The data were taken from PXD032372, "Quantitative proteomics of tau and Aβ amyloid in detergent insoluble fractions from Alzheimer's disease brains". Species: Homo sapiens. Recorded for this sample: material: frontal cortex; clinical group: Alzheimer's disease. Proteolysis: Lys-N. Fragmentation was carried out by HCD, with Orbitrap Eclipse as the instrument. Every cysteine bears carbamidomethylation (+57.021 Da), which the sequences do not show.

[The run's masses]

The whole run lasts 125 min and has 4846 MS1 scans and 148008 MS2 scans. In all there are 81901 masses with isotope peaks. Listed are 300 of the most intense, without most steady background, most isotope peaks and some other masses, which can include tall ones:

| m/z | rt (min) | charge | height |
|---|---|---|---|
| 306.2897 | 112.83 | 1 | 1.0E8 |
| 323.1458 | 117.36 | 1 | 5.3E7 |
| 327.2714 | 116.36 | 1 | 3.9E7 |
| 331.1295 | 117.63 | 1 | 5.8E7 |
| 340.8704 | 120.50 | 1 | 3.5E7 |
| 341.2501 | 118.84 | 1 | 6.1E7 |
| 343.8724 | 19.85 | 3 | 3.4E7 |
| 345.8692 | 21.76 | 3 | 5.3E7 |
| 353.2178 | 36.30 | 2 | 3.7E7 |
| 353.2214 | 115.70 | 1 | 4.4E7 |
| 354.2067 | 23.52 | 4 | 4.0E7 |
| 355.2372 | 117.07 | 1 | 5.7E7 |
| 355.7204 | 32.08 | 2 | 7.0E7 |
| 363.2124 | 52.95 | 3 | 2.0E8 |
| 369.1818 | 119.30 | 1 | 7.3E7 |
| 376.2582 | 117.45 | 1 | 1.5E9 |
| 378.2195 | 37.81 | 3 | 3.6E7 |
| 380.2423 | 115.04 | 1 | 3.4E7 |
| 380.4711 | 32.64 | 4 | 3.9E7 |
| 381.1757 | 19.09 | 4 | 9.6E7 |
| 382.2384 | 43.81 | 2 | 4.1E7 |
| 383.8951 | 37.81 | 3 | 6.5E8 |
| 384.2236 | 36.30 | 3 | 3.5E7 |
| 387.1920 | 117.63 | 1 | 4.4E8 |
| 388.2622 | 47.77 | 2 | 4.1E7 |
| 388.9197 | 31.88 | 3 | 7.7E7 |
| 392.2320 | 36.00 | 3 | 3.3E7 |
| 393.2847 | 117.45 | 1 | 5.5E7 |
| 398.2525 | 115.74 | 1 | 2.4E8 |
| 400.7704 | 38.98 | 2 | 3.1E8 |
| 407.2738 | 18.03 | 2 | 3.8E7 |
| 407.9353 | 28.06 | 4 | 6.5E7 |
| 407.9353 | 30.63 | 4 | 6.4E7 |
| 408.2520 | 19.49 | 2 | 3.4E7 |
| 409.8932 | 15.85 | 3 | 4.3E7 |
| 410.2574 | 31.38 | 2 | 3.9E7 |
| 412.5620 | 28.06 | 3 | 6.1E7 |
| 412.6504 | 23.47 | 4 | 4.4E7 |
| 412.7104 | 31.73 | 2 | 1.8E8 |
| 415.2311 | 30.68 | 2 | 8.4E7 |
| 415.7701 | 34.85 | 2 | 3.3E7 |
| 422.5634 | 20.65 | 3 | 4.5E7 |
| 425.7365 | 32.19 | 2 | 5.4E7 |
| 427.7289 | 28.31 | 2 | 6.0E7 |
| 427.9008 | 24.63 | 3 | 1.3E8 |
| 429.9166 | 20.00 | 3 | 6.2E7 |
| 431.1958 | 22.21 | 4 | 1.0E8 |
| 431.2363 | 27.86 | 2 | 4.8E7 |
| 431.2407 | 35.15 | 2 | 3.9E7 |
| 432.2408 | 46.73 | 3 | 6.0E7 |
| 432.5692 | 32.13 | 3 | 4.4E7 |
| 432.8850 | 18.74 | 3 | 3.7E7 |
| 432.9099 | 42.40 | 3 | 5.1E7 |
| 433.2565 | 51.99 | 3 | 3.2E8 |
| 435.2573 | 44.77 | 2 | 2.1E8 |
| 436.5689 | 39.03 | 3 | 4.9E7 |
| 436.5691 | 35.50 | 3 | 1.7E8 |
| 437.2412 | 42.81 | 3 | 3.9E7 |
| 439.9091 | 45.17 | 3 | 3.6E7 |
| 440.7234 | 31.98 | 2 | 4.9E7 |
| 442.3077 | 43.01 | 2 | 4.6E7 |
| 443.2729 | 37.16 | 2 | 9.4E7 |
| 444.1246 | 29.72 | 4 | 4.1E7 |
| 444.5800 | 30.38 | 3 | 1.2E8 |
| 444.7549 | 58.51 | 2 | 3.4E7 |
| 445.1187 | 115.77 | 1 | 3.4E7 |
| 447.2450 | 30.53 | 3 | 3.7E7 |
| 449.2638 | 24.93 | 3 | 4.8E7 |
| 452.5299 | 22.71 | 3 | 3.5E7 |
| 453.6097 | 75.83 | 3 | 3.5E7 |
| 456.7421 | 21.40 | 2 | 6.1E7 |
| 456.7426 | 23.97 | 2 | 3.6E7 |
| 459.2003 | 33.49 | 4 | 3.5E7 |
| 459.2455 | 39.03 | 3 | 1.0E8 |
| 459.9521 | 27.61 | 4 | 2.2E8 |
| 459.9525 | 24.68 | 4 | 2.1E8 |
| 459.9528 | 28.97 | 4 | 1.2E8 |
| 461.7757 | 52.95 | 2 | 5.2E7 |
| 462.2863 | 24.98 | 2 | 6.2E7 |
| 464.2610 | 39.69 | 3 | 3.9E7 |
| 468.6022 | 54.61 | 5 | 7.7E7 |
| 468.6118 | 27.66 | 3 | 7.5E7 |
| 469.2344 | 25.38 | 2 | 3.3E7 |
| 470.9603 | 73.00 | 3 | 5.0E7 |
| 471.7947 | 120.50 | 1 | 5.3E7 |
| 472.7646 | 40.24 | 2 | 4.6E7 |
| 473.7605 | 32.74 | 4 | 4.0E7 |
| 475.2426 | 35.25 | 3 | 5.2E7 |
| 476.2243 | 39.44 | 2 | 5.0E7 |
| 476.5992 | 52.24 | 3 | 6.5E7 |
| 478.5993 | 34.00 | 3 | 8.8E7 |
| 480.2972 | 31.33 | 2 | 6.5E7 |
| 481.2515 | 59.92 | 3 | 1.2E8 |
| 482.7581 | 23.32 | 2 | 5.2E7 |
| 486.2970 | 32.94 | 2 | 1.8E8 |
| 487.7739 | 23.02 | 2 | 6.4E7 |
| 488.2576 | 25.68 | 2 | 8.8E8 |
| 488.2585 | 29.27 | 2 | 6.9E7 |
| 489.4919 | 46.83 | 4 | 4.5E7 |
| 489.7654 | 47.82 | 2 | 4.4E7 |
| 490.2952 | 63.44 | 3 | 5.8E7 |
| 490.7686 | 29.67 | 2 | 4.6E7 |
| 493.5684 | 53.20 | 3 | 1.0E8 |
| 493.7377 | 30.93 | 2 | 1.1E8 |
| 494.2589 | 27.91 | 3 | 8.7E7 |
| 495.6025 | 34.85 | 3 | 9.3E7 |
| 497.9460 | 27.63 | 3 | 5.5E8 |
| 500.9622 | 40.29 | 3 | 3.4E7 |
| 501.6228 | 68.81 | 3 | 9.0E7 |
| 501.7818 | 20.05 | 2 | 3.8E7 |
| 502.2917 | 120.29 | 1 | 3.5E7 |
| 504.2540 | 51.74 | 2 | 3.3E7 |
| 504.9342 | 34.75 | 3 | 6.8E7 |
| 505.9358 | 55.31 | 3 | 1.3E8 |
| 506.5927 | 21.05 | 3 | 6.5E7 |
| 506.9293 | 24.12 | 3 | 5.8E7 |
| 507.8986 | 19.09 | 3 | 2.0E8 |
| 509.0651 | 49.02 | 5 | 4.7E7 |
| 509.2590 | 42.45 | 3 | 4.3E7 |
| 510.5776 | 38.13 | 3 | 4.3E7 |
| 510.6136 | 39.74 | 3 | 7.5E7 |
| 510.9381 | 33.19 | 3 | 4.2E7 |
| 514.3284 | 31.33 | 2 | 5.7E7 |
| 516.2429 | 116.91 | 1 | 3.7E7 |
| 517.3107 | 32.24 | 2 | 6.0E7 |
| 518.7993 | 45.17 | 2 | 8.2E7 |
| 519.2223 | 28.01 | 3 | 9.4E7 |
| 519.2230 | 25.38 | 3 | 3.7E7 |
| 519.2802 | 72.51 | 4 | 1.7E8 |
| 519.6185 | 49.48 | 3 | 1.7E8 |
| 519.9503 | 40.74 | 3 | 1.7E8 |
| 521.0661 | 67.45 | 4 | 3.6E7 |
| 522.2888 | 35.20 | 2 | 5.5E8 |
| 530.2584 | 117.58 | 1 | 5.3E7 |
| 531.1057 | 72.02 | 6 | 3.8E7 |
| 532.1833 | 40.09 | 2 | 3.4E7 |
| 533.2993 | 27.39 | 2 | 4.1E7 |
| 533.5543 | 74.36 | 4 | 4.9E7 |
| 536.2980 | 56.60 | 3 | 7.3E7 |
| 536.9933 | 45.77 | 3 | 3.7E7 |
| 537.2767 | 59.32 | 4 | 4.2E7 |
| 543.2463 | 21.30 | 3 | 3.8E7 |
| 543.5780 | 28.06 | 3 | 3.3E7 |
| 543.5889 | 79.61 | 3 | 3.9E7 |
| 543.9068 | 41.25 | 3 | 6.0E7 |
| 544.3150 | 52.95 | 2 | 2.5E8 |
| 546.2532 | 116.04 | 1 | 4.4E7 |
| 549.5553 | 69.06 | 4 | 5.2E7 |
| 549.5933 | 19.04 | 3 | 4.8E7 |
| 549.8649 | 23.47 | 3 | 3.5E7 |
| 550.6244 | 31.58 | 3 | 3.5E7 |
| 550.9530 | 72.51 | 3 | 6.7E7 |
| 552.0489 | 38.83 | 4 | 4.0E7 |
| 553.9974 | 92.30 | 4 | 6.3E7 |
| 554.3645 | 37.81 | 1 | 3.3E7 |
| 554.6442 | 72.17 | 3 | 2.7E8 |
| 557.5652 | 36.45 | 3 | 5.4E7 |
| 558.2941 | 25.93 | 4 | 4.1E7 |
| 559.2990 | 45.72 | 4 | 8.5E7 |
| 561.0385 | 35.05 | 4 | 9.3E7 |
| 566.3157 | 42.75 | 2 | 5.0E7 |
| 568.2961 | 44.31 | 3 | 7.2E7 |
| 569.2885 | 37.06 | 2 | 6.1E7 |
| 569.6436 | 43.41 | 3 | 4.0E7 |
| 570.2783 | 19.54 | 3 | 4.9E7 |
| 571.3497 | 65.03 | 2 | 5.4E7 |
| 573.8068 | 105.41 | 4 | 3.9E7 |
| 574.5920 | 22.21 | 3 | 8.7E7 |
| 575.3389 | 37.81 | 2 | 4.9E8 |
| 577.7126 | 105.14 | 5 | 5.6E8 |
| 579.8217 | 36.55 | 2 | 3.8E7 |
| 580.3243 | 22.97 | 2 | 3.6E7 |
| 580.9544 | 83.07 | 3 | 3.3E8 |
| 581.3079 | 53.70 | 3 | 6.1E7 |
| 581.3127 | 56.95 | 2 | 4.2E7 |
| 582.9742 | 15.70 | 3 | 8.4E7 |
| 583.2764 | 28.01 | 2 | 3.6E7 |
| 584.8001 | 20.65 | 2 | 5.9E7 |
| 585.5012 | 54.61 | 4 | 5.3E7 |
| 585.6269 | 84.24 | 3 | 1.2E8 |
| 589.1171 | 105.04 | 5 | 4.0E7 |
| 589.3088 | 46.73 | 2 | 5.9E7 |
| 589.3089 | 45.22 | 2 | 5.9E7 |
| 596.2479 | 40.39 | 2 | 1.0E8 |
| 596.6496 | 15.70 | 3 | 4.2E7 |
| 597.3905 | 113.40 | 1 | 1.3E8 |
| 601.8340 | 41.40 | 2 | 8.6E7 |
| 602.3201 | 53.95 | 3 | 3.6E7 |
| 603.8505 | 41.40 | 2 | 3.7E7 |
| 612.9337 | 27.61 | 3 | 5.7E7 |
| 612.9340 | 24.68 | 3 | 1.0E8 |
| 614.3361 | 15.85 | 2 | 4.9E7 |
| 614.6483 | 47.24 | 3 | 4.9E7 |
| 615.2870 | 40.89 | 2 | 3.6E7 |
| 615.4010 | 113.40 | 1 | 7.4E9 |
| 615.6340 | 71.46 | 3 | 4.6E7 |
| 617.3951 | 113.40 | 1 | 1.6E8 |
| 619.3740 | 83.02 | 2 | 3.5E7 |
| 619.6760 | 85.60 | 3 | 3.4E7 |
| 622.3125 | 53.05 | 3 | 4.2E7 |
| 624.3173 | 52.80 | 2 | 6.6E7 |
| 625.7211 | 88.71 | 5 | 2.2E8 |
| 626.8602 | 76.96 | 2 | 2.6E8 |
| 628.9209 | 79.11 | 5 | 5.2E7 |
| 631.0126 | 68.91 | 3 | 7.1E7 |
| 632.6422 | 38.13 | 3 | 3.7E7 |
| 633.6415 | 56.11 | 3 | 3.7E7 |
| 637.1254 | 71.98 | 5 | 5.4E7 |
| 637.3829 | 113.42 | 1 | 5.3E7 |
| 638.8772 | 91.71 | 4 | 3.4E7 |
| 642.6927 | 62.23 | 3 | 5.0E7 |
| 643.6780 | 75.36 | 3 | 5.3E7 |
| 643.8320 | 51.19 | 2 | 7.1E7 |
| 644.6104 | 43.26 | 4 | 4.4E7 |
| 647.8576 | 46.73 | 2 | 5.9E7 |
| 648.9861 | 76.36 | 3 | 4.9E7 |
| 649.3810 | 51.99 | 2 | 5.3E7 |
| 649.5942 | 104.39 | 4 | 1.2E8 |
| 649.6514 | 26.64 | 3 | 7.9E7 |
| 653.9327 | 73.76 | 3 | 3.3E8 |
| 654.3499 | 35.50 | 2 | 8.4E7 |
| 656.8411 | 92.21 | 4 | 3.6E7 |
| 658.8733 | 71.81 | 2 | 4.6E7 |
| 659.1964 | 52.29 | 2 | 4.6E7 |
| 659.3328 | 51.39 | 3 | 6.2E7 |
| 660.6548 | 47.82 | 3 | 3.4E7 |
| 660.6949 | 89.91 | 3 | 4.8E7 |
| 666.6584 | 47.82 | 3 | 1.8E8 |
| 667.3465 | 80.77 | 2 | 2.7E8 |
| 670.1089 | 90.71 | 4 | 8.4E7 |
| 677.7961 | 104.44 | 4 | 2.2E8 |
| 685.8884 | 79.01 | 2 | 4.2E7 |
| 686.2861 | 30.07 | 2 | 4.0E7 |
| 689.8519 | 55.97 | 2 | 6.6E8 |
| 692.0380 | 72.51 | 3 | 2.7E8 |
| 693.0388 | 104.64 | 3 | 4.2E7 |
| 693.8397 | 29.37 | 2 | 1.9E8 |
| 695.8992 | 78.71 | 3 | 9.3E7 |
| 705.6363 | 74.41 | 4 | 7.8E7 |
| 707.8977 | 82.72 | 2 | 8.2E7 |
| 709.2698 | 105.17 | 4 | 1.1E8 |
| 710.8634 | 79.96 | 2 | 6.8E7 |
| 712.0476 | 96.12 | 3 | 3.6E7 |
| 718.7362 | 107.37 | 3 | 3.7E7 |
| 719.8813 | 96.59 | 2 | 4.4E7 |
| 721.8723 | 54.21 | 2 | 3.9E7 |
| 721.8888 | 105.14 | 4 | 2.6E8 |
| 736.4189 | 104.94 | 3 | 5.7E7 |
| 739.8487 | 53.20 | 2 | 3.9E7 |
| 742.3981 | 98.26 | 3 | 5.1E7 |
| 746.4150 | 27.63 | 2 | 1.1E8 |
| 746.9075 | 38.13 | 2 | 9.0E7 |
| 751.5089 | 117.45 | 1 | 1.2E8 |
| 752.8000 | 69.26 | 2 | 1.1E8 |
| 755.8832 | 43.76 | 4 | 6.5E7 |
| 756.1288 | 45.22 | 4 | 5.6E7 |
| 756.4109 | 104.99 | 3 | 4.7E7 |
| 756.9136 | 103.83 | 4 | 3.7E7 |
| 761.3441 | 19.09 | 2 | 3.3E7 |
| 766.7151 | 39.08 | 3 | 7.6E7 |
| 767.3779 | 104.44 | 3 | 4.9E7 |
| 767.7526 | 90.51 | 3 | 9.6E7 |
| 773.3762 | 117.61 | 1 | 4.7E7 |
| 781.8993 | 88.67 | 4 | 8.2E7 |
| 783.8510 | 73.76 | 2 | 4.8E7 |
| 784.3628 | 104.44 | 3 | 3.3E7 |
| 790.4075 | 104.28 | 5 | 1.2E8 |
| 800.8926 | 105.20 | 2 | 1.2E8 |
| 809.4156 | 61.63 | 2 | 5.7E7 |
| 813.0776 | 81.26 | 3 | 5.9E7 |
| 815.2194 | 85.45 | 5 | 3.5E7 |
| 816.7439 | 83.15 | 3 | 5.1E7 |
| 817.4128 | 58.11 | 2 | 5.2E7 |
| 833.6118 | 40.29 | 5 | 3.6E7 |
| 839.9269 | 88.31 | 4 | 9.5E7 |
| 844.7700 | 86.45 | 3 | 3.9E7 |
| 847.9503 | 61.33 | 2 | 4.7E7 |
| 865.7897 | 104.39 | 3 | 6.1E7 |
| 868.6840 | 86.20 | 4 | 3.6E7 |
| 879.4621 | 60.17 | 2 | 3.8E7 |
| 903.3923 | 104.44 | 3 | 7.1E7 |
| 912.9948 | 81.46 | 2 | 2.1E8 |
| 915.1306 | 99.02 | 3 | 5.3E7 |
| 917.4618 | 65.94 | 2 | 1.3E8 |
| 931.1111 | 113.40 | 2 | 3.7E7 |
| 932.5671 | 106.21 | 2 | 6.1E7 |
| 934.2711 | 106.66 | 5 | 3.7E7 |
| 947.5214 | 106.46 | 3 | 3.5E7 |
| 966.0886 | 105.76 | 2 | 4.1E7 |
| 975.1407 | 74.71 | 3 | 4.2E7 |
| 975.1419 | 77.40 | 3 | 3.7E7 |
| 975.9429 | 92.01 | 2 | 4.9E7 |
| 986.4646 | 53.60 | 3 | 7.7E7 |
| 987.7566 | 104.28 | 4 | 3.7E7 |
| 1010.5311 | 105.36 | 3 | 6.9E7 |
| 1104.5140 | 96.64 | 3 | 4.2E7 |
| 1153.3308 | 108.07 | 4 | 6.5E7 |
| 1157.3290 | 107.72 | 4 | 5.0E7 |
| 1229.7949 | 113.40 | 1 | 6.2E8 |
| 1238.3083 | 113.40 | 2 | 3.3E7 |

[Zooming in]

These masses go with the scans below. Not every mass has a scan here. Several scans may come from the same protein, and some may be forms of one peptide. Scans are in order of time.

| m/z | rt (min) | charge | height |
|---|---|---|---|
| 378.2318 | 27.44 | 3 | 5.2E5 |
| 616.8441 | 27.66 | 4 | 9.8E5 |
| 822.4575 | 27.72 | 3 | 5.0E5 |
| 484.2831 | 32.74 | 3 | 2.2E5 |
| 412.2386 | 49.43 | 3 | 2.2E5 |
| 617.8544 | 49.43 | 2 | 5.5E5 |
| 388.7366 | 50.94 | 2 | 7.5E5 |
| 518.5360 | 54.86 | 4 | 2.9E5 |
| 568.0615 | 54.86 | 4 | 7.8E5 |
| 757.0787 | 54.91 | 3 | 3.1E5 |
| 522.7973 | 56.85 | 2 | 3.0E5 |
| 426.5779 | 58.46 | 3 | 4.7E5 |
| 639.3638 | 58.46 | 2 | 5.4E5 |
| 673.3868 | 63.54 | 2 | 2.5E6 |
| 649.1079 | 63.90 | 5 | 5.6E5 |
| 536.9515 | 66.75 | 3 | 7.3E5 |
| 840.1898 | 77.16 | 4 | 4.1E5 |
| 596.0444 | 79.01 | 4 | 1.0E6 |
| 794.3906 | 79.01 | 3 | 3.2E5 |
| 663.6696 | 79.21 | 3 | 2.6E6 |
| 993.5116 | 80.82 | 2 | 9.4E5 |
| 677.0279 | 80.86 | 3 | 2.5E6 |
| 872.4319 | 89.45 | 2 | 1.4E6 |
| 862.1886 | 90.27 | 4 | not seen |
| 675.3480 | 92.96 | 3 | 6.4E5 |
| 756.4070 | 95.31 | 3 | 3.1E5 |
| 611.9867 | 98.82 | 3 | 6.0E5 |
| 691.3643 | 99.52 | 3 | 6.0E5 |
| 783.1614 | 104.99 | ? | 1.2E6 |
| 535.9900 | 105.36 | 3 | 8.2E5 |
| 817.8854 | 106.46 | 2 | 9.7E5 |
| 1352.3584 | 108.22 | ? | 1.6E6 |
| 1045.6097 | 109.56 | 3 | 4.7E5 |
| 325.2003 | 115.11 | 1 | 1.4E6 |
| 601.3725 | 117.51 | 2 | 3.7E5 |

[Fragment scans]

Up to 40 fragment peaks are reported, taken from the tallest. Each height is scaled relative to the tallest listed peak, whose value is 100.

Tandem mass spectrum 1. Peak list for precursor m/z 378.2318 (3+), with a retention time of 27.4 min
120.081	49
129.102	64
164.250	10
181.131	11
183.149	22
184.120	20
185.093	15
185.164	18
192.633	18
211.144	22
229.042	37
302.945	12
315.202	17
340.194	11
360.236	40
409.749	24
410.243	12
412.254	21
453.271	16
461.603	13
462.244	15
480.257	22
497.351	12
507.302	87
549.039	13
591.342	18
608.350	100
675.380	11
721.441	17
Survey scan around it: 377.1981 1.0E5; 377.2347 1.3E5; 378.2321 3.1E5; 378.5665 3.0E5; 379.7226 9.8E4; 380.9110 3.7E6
Interpretation: KVSPLTFGRK [very strong, 99%]
Protein: Caveolae-associated protein 2 (CAVIN2, O95810)
Matched peaks:
- Imm-F, 120.081
- y1-H2O, 129.102
- internal SP, 185.093
- b2-NH3, 211.144
- b3, 315.202
- y3, 360.236
- y7 2+, 409.749
- b4, 412.254
- y8 2+, 453.271
- internal TFGR, 462.244
- y4, 507.302
- y5, 608.350
- y6, 721.441

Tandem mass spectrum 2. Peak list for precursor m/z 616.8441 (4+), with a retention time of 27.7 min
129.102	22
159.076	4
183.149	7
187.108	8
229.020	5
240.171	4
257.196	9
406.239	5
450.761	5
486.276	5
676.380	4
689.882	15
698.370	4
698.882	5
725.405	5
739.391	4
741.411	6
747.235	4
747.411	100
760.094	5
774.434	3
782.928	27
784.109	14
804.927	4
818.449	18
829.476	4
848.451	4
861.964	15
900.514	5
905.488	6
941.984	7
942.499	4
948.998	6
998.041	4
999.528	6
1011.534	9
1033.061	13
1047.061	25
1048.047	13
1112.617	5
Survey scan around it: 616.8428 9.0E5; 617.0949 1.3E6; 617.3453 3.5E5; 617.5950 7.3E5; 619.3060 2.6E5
Interpretation: KKPLTSSSAAPQRPISTQRTAAAP [very strong, 99%]
Protein: Microtubule-associated protein RP/EB family member 1 (MAPRE1, Q15691)
Matched peaks:
- b2 2+, 129.102
- internal SA, 159.076
- y2, 187.108
- b2-NH3, 240.171
- b2, 257.196
- b8-H2O 2+, 406.239
- b9 2+, 450.761
- b10 2+, 486.276
- y13-H2O 2+, 689.882
- y13 2+, 698.882
- b14 2+, 725.405
- y14 2+, 747.411
- b22 3+, 760.094
- y15 2+, 782.928
- y16 2+, 818.449
- b8, 829.476
- y17 2+, 861.964
- b9, 900.514
- y18 2+, 905.488
- y19 2+, 948.998
- y20 2+, 999.528
- y21-H2O 2+, 1047.061
- y11, 1112.617

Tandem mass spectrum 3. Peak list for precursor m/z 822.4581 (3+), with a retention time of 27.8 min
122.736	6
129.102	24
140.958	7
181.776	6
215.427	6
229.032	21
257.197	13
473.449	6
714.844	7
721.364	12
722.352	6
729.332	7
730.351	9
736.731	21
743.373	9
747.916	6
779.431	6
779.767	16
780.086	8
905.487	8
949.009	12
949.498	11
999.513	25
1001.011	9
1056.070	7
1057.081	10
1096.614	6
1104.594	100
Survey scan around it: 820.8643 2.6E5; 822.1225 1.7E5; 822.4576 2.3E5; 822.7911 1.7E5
Interpretation: KKPLTSSSAAPQRPISTQRTAAAP as its M+1 isotope [weak, 60%]; or another sequence or form [weak, 40%]
Protein: Microtubule-associated protein RP/EB family member 1 (MAPRE1, Q15691), if the peptide is right
Matched peaks:
- b2 2+, 129.102
- b2, 257.197
- y22 3+, 736.731
- y23 3+, 779.431
- y23 3+ M+1, 779.767
- y18 2+, 905.487
- y19 2+, 949.009
- y20 2+, 999.513
- y21 2+, 1056.070
- y22 2+, 1104.594

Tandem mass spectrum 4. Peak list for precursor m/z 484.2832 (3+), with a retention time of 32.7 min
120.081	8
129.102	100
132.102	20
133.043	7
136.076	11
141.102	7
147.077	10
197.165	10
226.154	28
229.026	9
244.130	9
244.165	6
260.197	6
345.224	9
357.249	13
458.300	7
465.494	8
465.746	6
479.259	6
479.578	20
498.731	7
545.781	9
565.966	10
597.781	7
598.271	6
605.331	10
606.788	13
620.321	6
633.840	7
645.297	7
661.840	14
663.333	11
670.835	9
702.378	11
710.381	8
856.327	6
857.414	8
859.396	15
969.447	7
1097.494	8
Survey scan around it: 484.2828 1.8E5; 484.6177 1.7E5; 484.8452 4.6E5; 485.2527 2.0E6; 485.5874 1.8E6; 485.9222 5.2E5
Interpretation: KLLEHKEIDGRL [strong, 90%]
Protein: 26S proteasome regulatory subunit 10B (PSMC6, P62333)
Matched peaks:
- y1, 132.102
- y3, 345.224
- y10 2+, 605.331
- y6, 702.378
Looks chimeric with: KLNECVDHTPKL [z=3] - y2 260.197, y3 357.249, y4 458.300, y6 710.381, b7 859.396

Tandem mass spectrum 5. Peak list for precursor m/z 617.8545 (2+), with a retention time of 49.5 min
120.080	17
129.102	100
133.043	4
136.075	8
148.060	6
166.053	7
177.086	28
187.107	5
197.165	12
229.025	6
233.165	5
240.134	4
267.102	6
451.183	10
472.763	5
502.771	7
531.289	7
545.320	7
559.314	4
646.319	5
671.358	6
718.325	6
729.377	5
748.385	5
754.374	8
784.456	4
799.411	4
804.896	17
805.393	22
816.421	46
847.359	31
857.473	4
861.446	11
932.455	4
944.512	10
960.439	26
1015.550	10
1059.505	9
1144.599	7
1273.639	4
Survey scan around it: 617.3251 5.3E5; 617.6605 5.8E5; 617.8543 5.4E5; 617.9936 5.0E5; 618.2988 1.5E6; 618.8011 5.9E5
Interpretation: KQLTEEKFIV [strong, 90%]
Protein: 26S proteasome regulatory subunit 10B (PSMC6, P62333)
Matched peaks:
- Imm-F, 120.080
- b2-NH3, 240.134
- b8 2+, 502.771
- b9 2+, 559.314
- b6, 729.377
- b7, 857.473

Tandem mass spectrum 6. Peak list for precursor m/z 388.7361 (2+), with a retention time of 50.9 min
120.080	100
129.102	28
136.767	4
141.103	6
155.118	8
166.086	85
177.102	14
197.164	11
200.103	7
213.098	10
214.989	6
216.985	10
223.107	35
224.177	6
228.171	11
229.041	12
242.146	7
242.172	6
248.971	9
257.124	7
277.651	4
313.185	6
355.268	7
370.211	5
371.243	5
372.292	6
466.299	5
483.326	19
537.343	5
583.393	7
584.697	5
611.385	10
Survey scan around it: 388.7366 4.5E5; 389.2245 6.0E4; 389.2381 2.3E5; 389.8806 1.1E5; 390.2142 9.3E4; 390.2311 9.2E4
Interpretation: KILQAGF [moderate, 75%]; or another sequence or form [very weak, 25%]
Protein: Microtubule-associated protein RP/EB family member 1 (MAPRE1, Q15691), if the peptide is right
Matched peaks:
- Imm-F, 120.080
- y1, 166.086
- internal QA, 200.103
- y2, 223.107
- b2-H2O, 224.177
- internal QAG, 257.124
- internal LQA, 313.185
- b3, 355.268
- b4-NH3, 466.299
- b4, 483.326
- b5-NH3, 537.343
- a6, 583.393
- b6, 611.385

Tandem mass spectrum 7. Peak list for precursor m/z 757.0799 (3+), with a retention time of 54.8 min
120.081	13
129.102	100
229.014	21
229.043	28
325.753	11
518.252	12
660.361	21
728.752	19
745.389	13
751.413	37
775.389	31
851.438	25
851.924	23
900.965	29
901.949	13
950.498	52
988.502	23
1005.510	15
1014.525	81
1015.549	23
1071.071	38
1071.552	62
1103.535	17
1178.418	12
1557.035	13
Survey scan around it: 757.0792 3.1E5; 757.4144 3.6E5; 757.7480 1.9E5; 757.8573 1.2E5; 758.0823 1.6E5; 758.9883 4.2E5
Interpretation: KLQVVGRAGTGVDNVDLEAATR [strong, 90%]
Protein: D-3-phosphoglycerate dehydrogenase (PHGDH, O43175)
Matched peaks:
- y6, 660.361
- parent-NH3 3+, 751.413
- y7, 775.389
- y17 2+, 851.438
- y18 2+, 900.965
- y19 2+, 950.498
- y9, 988.502
- y20-H2O 2+, 1005.510
- y20 2+, 1014.525
- y21 2+, 1071.071
- y10, 1103.535

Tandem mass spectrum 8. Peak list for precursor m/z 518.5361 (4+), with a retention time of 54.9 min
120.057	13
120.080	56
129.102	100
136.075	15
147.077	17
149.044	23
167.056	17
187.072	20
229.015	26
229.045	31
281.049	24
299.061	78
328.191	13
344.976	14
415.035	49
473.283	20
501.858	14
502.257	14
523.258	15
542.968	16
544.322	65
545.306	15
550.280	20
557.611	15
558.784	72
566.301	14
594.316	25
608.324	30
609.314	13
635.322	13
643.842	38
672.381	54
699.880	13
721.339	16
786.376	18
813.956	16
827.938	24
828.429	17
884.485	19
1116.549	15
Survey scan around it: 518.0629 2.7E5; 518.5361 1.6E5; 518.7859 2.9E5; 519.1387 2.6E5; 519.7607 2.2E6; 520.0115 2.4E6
Interpretation: KLRTDSQSEAVAIQAIRNA [strong, 90%]
Protein: Arf-GAP with GTPase, ANK repeat and PH domain-containing protein 2 (AGAP2, Q99490)
Matched peaks:
- y2-NH3, 187.072
- y4, 473.283
- b9 2+, 523.258
- y5, 544.322
- b10-NH3 2+, 550.280
- b10 2+, 558.784
- b11 2+, 608.324
- b12-NH3 2+, 635.322
- b12 2+, 643.842
- y6, 672.381
- y16-H2O 2+, 828.429
- b10, 1116.549

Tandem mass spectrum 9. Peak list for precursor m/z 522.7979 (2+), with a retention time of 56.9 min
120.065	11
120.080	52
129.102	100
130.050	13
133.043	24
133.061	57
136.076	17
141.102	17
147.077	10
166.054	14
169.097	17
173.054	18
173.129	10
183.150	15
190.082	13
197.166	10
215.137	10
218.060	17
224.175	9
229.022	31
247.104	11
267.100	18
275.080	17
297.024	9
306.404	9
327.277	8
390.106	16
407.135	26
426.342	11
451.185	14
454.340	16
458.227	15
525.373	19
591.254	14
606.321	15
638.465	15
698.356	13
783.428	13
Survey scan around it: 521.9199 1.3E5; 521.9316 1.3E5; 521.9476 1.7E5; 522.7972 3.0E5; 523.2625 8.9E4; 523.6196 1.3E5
Interpretation: KILVALCGGN [very strong, 99%]
Protein: Annexin A1 (ANXA1, P04083)
Matched peaks:
- Imm-C(cam), 133.043
- y1, 133.061
- y2-NH3, 173.054
- y2, 190.082
- b2-H2O, 224.175
- y3, 247.104
- internal CGG, 275.080
- a3, 327.277
- y4-NH3, 390.106
- y4, 407.135
- a4, 426.342
- b4, 454.340
- b5, 525.373
- y6, 591.254
- b6, 638.465

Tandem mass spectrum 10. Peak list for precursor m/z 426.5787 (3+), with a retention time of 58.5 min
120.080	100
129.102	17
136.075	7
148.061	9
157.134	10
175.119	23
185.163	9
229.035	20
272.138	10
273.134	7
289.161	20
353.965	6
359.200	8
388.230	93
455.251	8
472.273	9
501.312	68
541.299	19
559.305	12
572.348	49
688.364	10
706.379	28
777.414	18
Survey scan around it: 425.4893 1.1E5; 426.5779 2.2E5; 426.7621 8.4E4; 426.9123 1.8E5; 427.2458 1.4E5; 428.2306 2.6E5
Interpretation: KTELSFALVNR [very strong, 99%]
Protein: Bis(5'-adenosyl)-triphosphatase (FHIT, P49789)
Matched peaks:
- Imm-F, 120.080
- y1, 175.119
- y2-NH3, 272.138
- y2, 289.161
- y3, 388.230
- b4-NH3, 455.251
- b4, 472.273
- y4, 501.312
- b5-H2O, 541.299
- b5, 559.305
- y5, 572.348
- b6-H2O, 688.364
- b6, 706.379
- b7, 777.414

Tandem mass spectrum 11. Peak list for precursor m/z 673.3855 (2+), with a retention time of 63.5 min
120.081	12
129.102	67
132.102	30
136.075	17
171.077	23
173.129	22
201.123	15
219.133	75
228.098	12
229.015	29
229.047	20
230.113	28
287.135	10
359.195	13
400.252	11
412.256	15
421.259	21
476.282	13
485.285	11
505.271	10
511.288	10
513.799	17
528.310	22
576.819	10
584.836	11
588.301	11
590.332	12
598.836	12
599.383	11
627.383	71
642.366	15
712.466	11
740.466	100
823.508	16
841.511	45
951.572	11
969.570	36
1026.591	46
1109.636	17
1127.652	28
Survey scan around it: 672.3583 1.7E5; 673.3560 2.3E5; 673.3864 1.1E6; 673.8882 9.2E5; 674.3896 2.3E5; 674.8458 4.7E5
Interpretation: KGTIQVITQGTSL [very strong, 99%]
Protein: D-3-phosphoglycerate dehydrogenase (PHGDH, O43175)
Matched peaks:
- y1, 132.102
- y2-H2O, 201.123
- y2, 219.133
- internal TQ, 230.113
- internal TQG, 287.135
- y4-H2O, 359.195
- b4, 400.252
- b8-H2O 2+, 412.256
- b8 2+, 421.259
- b9-H2O 2+, 476.282
- b9 2+, 485.285
- b5-NH3, 511.288
- b10 2+, 513.799
- b5, 528.310
- y6-H2O, 588.301
- b12-H2O 2+, 598.836
- a6, 599.383
- b6, 627.383
- a7, 712.466
- b7, 740.466
- b8-H2O, 823.508
- b8, 841.511
- b9-H2O, 951.572
- b9, 969.570
- b10, 1026.591
- b11-H2O, 1109.636
- b11, 1127.652

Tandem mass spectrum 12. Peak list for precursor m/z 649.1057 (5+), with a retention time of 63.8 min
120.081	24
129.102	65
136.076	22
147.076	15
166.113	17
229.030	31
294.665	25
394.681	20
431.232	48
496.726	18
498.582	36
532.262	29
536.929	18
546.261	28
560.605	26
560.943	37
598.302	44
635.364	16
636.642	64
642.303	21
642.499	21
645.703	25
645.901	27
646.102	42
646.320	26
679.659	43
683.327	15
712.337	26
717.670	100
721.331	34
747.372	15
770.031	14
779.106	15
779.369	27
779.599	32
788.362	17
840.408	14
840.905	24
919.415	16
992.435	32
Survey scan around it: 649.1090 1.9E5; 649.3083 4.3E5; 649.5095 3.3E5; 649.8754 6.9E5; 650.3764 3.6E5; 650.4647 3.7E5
Interpretation: KGDRSEDFGVNEDLADSDARALYEAGERR [strong, 90%]
Protein: Annexin A1 (ANXA1, P04083)
Matched peaks:
- Imm-F, 120.081
- Imm-Y, 136.076
- y2 2+, 166.113
- y5 2+, 294.665
- b7 2+, 394.681
- y11 3+, 431.232
- b9 2+, 496.726
- y13 3+, 498.582
- y14 3+, 536.929
- b10 2+, 546.261
- y15 3+, 560.605
- y15 3+ M+1, 560.943
- y16 3+, 598.302
- y17 3+, 636.642
- parent-NH3 5+, 645.703
- parent-NH3 5+ M+1, 645.901
- parent-NH3 5+ M+2, 646.102
- y18 3+, 679.659
- y19 3+, 717.670
- y13 2+, 747.372
- b7, 788.362
- y15 2+, 840.408
- y15 2+ M+1, 840.905
- b9, 992.435

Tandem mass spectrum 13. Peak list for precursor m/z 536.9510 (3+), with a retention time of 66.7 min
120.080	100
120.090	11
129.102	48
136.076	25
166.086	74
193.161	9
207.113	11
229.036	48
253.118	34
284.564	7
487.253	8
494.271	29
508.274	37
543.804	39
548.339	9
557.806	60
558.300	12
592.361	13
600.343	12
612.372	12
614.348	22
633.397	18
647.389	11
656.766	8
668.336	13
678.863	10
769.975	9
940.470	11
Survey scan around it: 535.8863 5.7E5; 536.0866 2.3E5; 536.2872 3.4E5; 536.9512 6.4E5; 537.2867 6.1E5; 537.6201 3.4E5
Interpretation: KTLQRDCLVLESF [strong, 90%]
Protein: Phosphatidylinositol 4-phosphate 5-kinase type-1 gamma (PIP5K1C, O60331)
Matched peaks:
- Imm-F, 120.080
- y1, 166.086
- y2, 253.118
- b8 2+, 508.274
- b9 2+, 557.806
- b10 2+, 614.348
- b11 2+, 678.863

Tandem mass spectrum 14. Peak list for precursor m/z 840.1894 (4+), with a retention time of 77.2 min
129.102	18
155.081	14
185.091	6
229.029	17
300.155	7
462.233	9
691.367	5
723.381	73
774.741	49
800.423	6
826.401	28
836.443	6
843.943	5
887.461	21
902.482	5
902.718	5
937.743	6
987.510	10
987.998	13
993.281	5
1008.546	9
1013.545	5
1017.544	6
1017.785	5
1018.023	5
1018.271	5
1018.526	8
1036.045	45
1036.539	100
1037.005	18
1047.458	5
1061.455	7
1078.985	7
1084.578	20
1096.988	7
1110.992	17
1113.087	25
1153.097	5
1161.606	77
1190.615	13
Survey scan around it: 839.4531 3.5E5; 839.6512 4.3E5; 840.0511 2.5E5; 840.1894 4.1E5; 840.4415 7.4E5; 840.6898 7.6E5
Interpretation: KSTGGPPGSGPLPGPPSLSSGSGSRELLGAELRASP [strong, 90%]
Protein: Arf-GAP with GTPase, ANK repeat and PH domain-containing protein 2 (AGAP2, Q99490)
Matched peaks:
- internal GP, 155.081
- y2-H2O, 185.091
- b3-NH3, 300.155
- b11 2+, 462.233
- y13-NH3 2+, 691.367
- y22 3+, 723.381
- y24 3+, 774.741
- y8, 800.423
- b10, 826.401
- b19 2+, 836.443
- y17 2+, 843.943
- y18 2+, 887.461
- y20 2+, 987.510
- a12, 1008.546
- b12-H2O, 1018.526
- y21 2+, 1036.045
- b12, 1036.539
- y22 2+, 1084.578
- y23 2+, 1113.087
- y24-NH3 2+, 1153.097
- y24 2+, 1161.606
- b14, 1190.615

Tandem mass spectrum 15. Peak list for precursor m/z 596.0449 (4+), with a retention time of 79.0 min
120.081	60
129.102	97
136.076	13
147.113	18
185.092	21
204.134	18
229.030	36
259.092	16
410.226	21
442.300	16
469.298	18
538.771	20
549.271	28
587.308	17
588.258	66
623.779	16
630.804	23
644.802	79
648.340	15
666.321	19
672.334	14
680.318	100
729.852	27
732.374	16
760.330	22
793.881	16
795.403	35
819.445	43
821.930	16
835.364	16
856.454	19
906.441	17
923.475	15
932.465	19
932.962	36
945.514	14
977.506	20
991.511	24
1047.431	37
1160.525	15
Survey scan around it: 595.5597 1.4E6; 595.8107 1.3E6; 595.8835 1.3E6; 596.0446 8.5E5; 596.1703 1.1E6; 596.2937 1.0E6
Interpretation: KEAQSRCGEEIAVQFVDMVKG [strong, 90%]
Protein: D-3-phosphoglycerate dehydrogenase (PHGDH, O43175)
Matched peaks:
- Imm-F, 120.081
- y2, 204.134
- internal EE, 259.092
- y10-NH3 2+, 538.771
- y5, 549.271
- b10 2+, 588.258
- b11 2+, 644.802
- y6, 648.340
- b12 2+, 680.318
- b13 2+, 729.852
- b14 2+, 793.881
- y7, 795.403
- y8-NH3, 906.441
- y8, 923.475

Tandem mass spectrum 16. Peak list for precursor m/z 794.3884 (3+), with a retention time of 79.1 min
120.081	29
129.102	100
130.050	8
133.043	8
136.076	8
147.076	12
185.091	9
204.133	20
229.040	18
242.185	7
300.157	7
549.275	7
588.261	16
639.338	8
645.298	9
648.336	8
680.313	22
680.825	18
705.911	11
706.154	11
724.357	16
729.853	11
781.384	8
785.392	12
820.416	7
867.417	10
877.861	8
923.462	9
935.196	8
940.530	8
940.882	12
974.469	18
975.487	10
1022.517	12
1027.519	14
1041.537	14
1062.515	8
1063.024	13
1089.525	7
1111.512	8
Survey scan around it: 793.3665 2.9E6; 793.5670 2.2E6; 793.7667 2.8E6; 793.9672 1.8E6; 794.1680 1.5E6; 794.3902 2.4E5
The same neutral mass as scan 15, at another charge and at about the same time. Shared peaks include scan 15's b10 2+, b12 2+, b13 2+, y2, y5, y6 and y8.
Interpretation: KEAQSRCGEEIAVQFVDMVKG [strong, 90%]
Protein: D-3-phosphoglycerate dehydrogenase (PHGDH, O43175)
Matched peaks:
- Imm-F, 120.081
- Imm-C(cam), 133.043
- y2, 204.133
- y5, 549.275
- b10 2+, 588.261
- y6, 648.336
- b12 2+, 680.313
- y13-NH3 2+, 724.357
- b13 2+, 729.853
- b15 2+, 867.417
- y8, 923.462
- b17 2+, 974.469
- y9, 1022.517
- y19 2+, 1062.515
- y19 2+ M+1, 1063.024
- b19 2+, 1089.525

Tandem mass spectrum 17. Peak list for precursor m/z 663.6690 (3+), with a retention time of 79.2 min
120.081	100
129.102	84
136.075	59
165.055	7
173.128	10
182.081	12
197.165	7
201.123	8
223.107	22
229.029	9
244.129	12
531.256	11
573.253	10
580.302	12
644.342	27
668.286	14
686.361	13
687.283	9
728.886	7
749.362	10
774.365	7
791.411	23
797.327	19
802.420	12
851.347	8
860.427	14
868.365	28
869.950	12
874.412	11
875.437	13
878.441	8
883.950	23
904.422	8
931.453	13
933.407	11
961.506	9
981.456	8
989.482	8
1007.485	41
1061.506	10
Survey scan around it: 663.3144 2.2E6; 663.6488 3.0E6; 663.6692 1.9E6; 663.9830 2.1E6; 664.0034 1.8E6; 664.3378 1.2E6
Interpretation: KLTVEDLEKERDFYFG [very strong, 99%]
Protein: Microtubule-associated protein RP/EB family member 1 (MAPRE1, Q15691)
Matched peaks:
- Imm-F, 120.081
- Imm-Y, 136.075
- internal TV-CO, 173.128
- internal TV, 201.123
- y2, 223.107
- y8 2+, 531.256
- b12 2+, 728.886
- b13 2+, 802.420
- y14 2+, 874.412
- b14-NH3 2+, 875.437
- b14 2+, 883.950
- y7, 933.407
- y8, 1061.506
Looks chimeric with: KCLELFSELAEDKENY [z=3] - y1 182.081, b5 644.342, y5 668.286, b6 791.411, y6 797.327, y7 868.365, b7 878.441, y8 981.456, b8 1007.485

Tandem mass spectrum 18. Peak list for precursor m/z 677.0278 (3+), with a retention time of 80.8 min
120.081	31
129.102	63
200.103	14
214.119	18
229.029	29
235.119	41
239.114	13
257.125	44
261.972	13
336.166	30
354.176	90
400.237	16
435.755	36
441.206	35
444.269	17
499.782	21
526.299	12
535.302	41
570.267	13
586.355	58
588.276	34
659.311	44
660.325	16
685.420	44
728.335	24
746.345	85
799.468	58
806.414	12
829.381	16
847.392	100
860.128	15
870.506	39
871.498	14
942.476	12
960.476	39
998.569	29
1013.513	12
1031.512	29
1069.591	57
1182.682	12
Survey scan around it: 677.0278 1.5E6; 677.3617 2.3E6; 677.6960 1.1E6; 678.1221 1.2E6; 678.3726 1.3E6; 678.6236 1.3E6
Interpretation: KSLTGVVNAQALTSAFSPHT [very strong, 99%]
Protein: D-3-phosphoglycerate dehydrogenase (PHGDH, O43175)
Matched peaks:
- Imm-F, 120.081
- internal AQ, 200.103
- internal VN, 214.119
- internal PH, 235.119
- y2-H2O, 239.114
- y2, 257.125
- y3-H2O, 336.166
- y3, 354.176
- b8 2+, 400.237
- b9 2+, 435.755
- y4, 441.206
- b10 2+, 499.782
- b11-H2O 2+, 526.299
- b11 2+, 535.302
- y5-H2O, 570.267
- b6, 586.355
- y5, 588.276
- y6, 659.311
- b7, 685.420
- y7-H2O, 728.335
- y7, 746.345
- b8, 799.468
- y8-H2O, 829.381
- y8, 847.392
- b9, 870.506
- y9-H2O, 942.476
- y9, 960.476
- b10, 998.569
- y10-H2O, 1013.513
- y10, 1031.512
- b11, 1069.591
- b12, 1182.682

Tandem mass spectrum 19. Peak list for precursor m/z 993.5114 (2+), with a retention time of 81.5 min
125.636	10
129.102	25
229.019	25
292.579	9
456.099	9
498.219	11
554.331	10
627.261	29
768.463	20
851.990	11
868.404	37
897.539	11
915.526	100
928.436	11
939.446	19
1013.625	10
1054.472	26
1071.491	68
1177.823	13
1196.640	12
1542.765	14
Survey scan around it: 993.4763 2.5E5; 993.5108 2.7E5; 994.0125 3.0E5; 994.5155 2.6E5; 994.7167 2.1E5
Interpretation: KAAPSVTLFPPSSEELQAN [weak, 60%]; or another sequence or form [weak, 40%]
Protein: Immunoglobulin lambda constant 2 (IGLC2, P0DOY2) (or a close relative), if the peptide is right
Matched peaks:
- internal PPSSE, 498.219
- b6, 554.331
- internal PPSSEE, 627.261
- b8, 768.463
- b9, 915.526
- y10-NH3, 1054.472
- y10, 1071.491

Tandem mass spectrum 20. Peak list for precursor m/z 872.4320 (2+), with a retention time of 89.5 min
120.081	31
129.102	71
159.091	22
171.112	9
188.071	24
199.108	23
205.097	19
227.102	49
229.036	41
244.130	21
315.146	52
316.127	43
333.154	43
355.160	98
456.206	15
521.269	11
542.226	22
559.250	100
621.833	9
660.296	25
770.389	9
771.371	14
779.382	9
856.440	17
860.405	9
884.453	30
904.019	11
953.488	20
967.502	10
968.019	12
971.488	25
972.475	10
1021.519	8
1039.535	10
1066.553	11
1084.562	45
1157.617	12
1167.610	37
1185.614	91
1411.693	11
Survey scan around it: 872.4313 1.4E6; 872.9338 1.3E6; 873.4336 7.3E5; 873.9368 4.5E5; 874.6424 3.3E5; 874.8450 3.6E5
Interpretation: KYAASSYLSLTPEQW [very strong, 99%]
Protein: Immunoglobulin lambda constant 2 (IGLC2, P0DOY2) (or a close relative)
Matched peaks:
- Imm-W, 159.091
- internal TP-CO, 171.112
- internal TP, 199.108
- y1, 205.097
- internal PE, 227.102
- y2-H2O, 315.146
- y2-NH3, 316.127
- y2, 333.154
- internal PEQ, 355.160
- internal TPEQ, 456.206
- b5, 521.269
- y4-NH3, 542.226
- y4, 559.250
- y5, 660.296
- b14 2+, 770.389
- b7, 771.371
- y7, 860.405
- b8, 884.453
- b9, 971.488
- b10-H2O, 1066.553
- b10, 1084.562
- a11, 1157.617
- b11-H2O, 1167.610
- b11, 1185.614
- b13, 1411.693

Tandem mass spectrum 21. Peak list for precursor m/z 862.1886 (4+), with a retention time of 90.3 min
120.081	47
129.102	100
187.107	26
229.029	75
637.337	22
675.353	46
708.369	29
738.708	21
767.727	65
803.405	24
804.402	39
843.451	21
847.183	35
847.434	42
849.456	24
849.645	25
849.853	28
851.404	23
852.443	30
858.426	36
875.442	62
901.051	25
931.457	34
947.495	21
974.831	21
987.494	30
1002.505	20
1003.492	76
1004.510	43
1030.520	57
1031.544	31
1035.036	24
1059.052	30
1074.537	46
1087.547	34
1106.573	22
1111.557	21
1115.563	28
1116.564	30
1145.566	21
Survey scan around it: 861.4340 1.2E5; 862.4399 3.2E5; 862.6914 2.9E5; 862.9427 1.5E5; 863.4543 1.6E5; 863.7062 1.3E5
Interpretation: KAQQEFAAGVFSNPAVRTAAANAAAGAAENAFRAP [strong, 90%]
Protein: Secretory carrier-associated membrane protein 3 (SCAMP3, O14828)
Matched peaks:
- Imm-F, 120.081
- y2, 187.107
- y6, 675.353
- b23 3+, 767.727
- b7, 803.405
- y7, 804.402
- y8-NH3, 858.426
- y8, 875.442
- b9, 931.457
- b19 2+, 987.494
- y10, 1003.492
- b10, 1030.520
- y11, 1074.537
- y34 3+, 1106.573
- b22 2+, 1115.563
- y12, 1145.566

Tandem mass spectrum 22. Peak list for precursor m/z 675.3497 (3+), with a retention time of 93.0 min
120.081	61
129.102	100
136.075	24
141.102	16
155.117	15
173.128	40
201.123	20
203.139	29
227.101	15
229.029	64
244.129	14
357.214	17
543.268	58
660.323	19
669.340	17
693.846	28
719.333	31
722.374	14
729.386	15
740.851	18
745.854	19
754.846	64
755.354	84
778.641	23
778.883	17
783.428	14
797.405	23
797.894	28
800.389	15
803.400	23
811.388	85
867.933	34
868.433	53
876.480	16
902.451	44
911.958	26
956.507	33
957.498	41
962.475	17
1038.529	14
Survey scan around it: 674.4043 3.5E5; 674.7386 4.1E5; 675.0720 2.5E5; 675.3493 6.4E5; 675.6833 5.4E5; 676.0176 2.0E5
Interpretation: KDITSDTSGDFRNALLSLA [strong, 90%]
Protein: Annexin A1 (ANXA1, P04083)
Matched peaks:
- Imm-F, 120.081
- y2, 203.139
- b2-NH3, 227.101
- b2, 244.129
- b3, 357.214
- b6, 660.323
- parent-H2O 3+, 669.340
- b13 2+, 719.333
- b14-H2O 2+, 745.854
- b14 2+, 754.846
- b14 2+ M+1, 755.354
- b15 2+, 811.388
- b16 2+, 867.933
- b16 2+ M+1, 868.433
- b17-H2O 2+, 902.451

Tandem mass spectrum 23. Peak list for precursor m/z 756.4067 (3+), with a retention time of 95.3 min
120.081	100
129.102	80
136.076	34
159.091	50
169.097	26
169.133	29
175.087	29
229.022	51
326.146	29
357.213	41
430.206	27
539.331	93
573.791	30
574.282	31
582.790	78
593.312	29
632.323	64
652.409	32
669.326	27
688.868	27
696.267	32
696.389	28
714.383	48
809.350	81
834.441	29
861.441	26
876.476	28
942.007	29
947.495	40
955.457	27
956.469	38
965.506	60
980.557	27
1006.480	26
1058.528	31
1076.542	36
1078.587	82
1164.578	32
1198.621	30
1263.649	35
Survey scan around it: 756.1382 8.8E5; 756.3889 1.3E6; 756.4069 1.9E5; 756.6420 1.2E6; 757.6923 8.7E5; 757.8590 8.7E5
Interpretation: KGTDVNVFNTILTTRSYPQL [strong, 90%]
Protein: Annexin A1 (ANXA1, P04083)
Matched peaks:
- Imm-F, 120.081
- Imm-Y, 136.076
- b2-NH3, 169.097
- y3, 357.213
- b7, 714.383
- b8, 861.441
- y8-H2O, 947.495
- y8, 965.506
- b10-H2O, 1058.528
- b10, 1076.542
- y9, 1078.587

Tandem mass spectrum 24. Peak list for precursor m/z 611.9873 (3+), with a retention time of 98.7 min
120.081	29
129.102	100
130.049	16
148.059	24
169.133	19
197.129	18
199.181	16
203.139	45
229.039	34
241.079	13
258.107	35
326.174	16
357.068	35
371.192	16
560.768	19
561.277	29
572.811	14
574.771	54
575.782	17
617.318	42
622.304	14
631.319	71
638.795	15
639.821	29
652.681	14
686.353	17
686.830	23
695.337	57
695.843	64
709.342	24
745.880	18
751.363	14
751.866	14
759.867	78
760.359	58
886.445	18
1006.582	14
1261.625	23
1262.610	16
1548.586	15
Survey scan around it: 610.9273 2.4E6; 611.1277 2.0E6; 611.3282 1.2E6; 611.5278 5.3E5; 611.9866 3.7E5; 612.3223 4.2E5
Interpretation: KSCGKPVEDFIQELLA [strong, 90%]
Protein: Protein phosphatase 1 regulatory subunit 14A (PPP1R14A, Q96A00)
Matched peaks:
- Imm-F, 120.081
- y2, 203.139
- internal PVE, 326.174
- internal IQE, 371.192
- b5, 561.277
- b10 2+, 574.771
- b11-H2O 2+, 622.304
- b11 2+, 631.319
- b12-NH3 2+, 686.830
- b12 2+, 695.337
- b12 2+ M+1, 695.843
- b13-NH3 2+, 751.363
- b13-NH3 2+ M+1, 751.866
- b13 2+, 759.867
- b8, 886.445
- b11, 1261.625

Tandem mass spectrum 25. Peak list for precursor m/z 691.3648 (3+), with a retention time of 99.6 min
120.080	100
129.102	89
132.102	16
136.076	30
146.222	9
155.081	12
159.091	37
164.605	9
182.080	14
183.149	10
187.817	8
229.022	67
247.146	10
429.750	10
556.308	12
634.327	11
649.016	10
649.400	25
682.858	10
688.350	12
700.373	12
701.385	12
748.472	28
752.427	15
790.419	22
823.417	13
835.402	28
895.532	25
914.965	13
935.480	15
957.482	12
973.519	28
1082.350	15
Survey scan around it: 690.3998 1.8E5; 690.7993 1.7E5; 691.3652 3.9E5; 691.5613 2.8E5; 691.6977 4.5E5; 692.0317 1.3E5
Interpretation: KVYEGGSNVDQFVTRFLL [strong, 90%]
Protein: N-terminal EF-hand calcium-binding protein 2 (NECAB2, Q7Z6G3)
Matched peaks:
- Imm-F, 120.080
- y1, 132.102
- Imm-Y, 136.076
- b6, 634.327
- y5, 649.400
- y6, 748.472
- b8, 835.402
- y7, 895.532

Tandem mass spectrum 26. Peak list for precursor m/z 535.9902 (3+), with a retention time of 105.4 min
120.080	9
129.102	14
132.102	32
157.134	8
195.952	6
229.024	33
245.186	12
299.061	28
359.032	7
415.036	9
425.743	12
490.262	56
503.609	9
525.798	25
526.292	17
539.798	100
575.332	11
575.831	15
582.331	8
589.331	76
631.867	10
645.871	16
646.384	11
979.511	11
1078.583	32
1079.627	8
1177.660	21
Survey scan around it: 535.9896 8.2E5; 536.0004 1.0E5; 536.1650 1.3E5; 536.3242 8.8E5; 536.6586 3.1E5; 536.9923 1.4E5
Interpretation: KALTGHLEEVVLALL [very strong, 99%]
Protein: Annexin A1 (ANXA1, P04083)
Matched peaks:
- y1, 132.102
- y2, 245.186
- b8 2+, 425.743
- b9 2+, 490.262
- b10 2+, 539.798
- b11 2+, 589.331
- b12 2+, 645.871
- b9, 979.511
- b10, 1078.583
- b11, 1177.660

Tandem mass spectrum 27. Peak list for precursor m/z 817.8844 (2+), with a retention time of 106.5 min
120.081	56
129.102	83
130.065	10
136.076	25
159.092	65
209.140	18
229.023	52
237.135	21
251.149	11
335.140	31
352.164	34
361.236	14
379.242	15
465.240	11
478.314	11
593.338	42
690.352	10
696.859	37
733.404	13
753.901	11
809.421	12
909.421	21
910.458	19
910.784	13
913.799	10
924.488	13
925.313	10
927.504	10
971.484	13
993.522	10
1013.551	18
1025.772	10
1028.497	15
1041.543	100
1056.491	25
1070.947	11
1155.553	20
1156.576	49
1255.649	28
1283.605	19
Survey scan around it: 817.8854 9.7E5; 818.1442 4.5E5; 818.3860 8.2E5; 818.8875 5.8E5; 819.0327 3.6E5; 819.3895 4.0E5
Interpretation: KFQDNFEFVQWF [strong, 90%]
Protein: Microtubule-associated protein RP/EB family member 1 (MAPRE1, Q15691)
Matched peaks:
- Imm-F, 120.081
- Imm-W, 159.092
- y2, 352.164
- b7, 909.421
- b8, 1056.491
- b9, 1155.553
- b10, 1283.605

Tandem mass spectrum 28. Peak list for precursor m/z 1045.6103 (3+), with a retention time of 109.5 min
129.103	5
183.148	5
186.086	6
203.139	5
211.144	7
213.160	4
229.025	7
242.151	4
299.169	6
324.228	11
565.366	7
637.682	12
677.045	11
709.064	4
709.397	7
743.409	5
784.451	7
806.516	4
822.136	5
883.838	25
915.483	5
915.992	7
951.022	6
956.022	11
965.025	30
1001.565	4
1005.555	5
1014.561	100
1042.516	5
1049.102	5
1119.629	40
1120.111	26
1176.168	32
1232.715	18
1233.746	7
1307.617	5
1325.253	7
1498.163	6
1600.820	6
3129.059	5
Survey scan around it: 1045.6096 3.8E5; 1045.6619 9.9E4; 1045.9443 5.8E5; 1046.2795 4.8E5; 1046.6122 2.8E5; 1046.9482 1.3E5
Interpretation: KVDLQSLPTRAYLDQTVVPILLQGLAVLA [strong, 90%]
Protein: Protein dpy-30 homolog (DPY30, Q9C005)
Matched peaks:
- internal QG, 186.086
- y2, 203.139
- b2-NH3, 211.144
- internal VL, 213.160
- internal LQ, 242.151
- internal LQG, 299.169
- internal PIL, 324.228
- b7, 784.451
- b16 2+, 915.483
- b16 2+ M+1, 915.992
- b17-H2O 2+, 956.022
- b17 2+, 965.025
- b18-H2O 2+, 1005.555
- b18 2+, 1014.561
- b20 2+, 1119.629
- b21 2+, 1176.168
- b22 2+, 1232.715
- b24 2+, 1325.253

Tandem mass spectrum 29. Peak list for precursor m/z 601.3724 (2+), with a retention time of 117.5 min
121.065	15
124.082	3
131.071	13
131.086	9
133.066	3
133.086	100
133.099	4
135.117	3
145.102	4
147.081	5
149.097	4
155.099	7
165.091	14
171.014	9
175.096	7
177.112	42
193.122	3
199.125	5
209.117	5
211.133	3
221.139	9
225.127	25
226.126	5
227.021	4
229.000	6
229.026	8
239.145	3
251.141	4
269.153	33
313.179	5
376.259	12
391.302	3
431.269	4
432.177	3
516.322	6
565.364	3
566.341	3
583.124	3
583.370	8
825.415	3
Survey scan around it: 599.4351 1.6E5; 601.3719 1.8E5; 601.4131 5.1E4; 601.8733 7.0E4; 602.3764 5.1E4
Interpretation: no peptide assigned

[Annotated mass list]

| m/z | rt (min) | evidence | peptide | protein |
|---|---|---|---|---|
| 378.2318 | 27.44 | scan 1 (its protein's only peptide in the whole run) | KVSPLTFGRK | CAVIN2 (rests on one peptide) |
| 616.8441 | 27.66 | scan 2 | KKPLTSSSAAPQRPISTQRTAAAP | MAPRE1 |
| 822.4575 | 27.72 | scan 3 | KKPLTSSSAAPQRPISTQRTAAAP as its M+1 isotope (uncertain) | MAPRE1, if the peptide is right |
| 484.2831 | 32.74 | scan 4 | KLLEHKEIDGRL | PSMC6 |
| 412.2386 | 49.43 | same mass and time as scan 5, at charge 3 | KQLTEEKFIV | PSMC6 |
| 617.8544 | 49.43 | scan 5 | KQLTEEKFIV | PSMC6 |
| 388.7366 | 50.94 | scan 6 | KILQAGF (uncertain) | MAPRE1, if the peptide is right |
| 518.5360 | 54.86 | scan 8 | KLRTDSQSEAVAIQAIRNA | AGAP2 |
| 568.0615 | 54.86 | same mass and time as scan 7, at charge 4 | KLQVVGRAGTGVDNVDLEAATR | PHGDH |
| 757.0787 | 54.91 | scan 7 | KLQVVGRAGTGVDNVDLEAATR | PHGDH |
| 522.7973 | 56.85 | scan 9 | KILVALCGGN | ANXA1 |
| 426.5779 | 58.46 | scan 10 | KTELSFALVNR | FHIT |
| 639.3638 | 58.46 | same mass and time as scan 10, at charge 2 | KTELSFALVNR | FHIT |
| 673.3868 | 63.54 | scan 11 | KGTIQVITQGTSL | PHGDH |
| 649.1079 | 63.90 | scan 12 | KGDRSEDFGVNEDLADSDARALYEAGERR | ANXA1 |
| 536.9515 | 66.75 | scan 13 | KTLQRDCLVLESF | PIP5K1C |
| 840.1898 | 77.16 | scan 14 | KSTGGPPGSGPLPGPPSLSSGSGSRELLGAELRASP | AGAP2 |
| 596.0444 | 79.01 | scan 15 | KEAQSRCGEEIAVQFVDMVKG | PHGDH |
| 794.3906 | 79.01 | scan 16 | KEAQSRCGEEIAVQFVDMVKG | PHGDH |
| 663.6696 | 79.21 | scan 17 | KLTVEDLEKERDFYFG | MAPRE1 |
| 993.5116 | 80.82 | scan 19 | KAAPSVTLFPPSSEELQAN (uncertain) | IGLC2 (or a close relative), if the peptide is right |
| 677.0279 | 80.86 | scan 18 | KSLTGVVNAQALTSAFSPHT | PHGDH |
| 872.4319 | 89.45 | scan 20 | KYAASSYLSLTPEQW | IGLC2 (or a close relative) |
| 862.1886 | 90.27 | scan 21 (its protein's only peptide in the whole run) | KAQQEFAAGVFSNPAVRTAAANAAAGAAENAFRAP | SCAMP3 (rests on one peptide) |
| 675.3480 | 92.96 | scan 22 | KDITSDTSGDFRNALLSLA | ANXA1 |
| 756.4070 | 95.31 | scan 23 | KGTDVNVFNTILTTRSYPQL | ANXA1 |
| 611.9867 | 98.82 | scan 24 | KSCGKPVEDFIQELLA | PPP1R14A |
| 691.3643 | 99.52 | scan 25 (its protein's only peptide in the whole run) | KVYEGGSNVDQFVTRFLL | NECAB2 (rests on one peptide) |
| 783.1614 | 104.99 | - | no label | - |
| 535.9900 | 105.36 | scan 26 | KALTGHLEEVVLALL | ANXA1 |
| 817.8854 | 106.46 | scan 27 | KFQDNFEFVQWF | MAPRE1 |
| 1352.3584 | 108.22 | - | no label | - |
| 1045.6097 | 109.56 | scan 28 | KVDLQSLPTRAYLDQTVVPILLQGLAVLA | DPY30 |
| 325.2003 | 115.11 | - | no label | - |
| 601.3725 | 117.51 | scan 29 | no label | - |

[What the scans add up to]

- Scans 2, 17 and 27: 3 peptides of Microtubule-associated protein RP/EB family member 1 (MAPRE1, Q15691). These scans cover residues 100-111, 150-173 and 204-219 of its 268 residues. Scans 3 and 6 may belong here too.
- Scans 4 and 5: 2 peptides of 26S proteasome regulatory subunit 10B (PSMC6, P62333). These scans cover residues 15-26 and 62-71 of its 389 residues.
- Scans 7, 11, 15, 16 and 18: 4 peptides of D-3-phosphoglycerate dehydrogenase (PHGDH, O43175). These scans cover residues 69-90, 289-329 and 351-363 of its 533 residues.
- Scans 8 and 14: 2 peptides of Arf-GAP with GTPase, ANK repeat and PH domain-containing protein 2 (AGAP2, Q99490). These scans cover residues 354-389 and 922-940 of its 1192 residues.
- Scans 9, 12, 22, 23 and 26: 5 peptides of Annexin A1 (ANXA1, P04083). These scans cover residues 98-112, 166-233 and 337-346 of its 346 residues.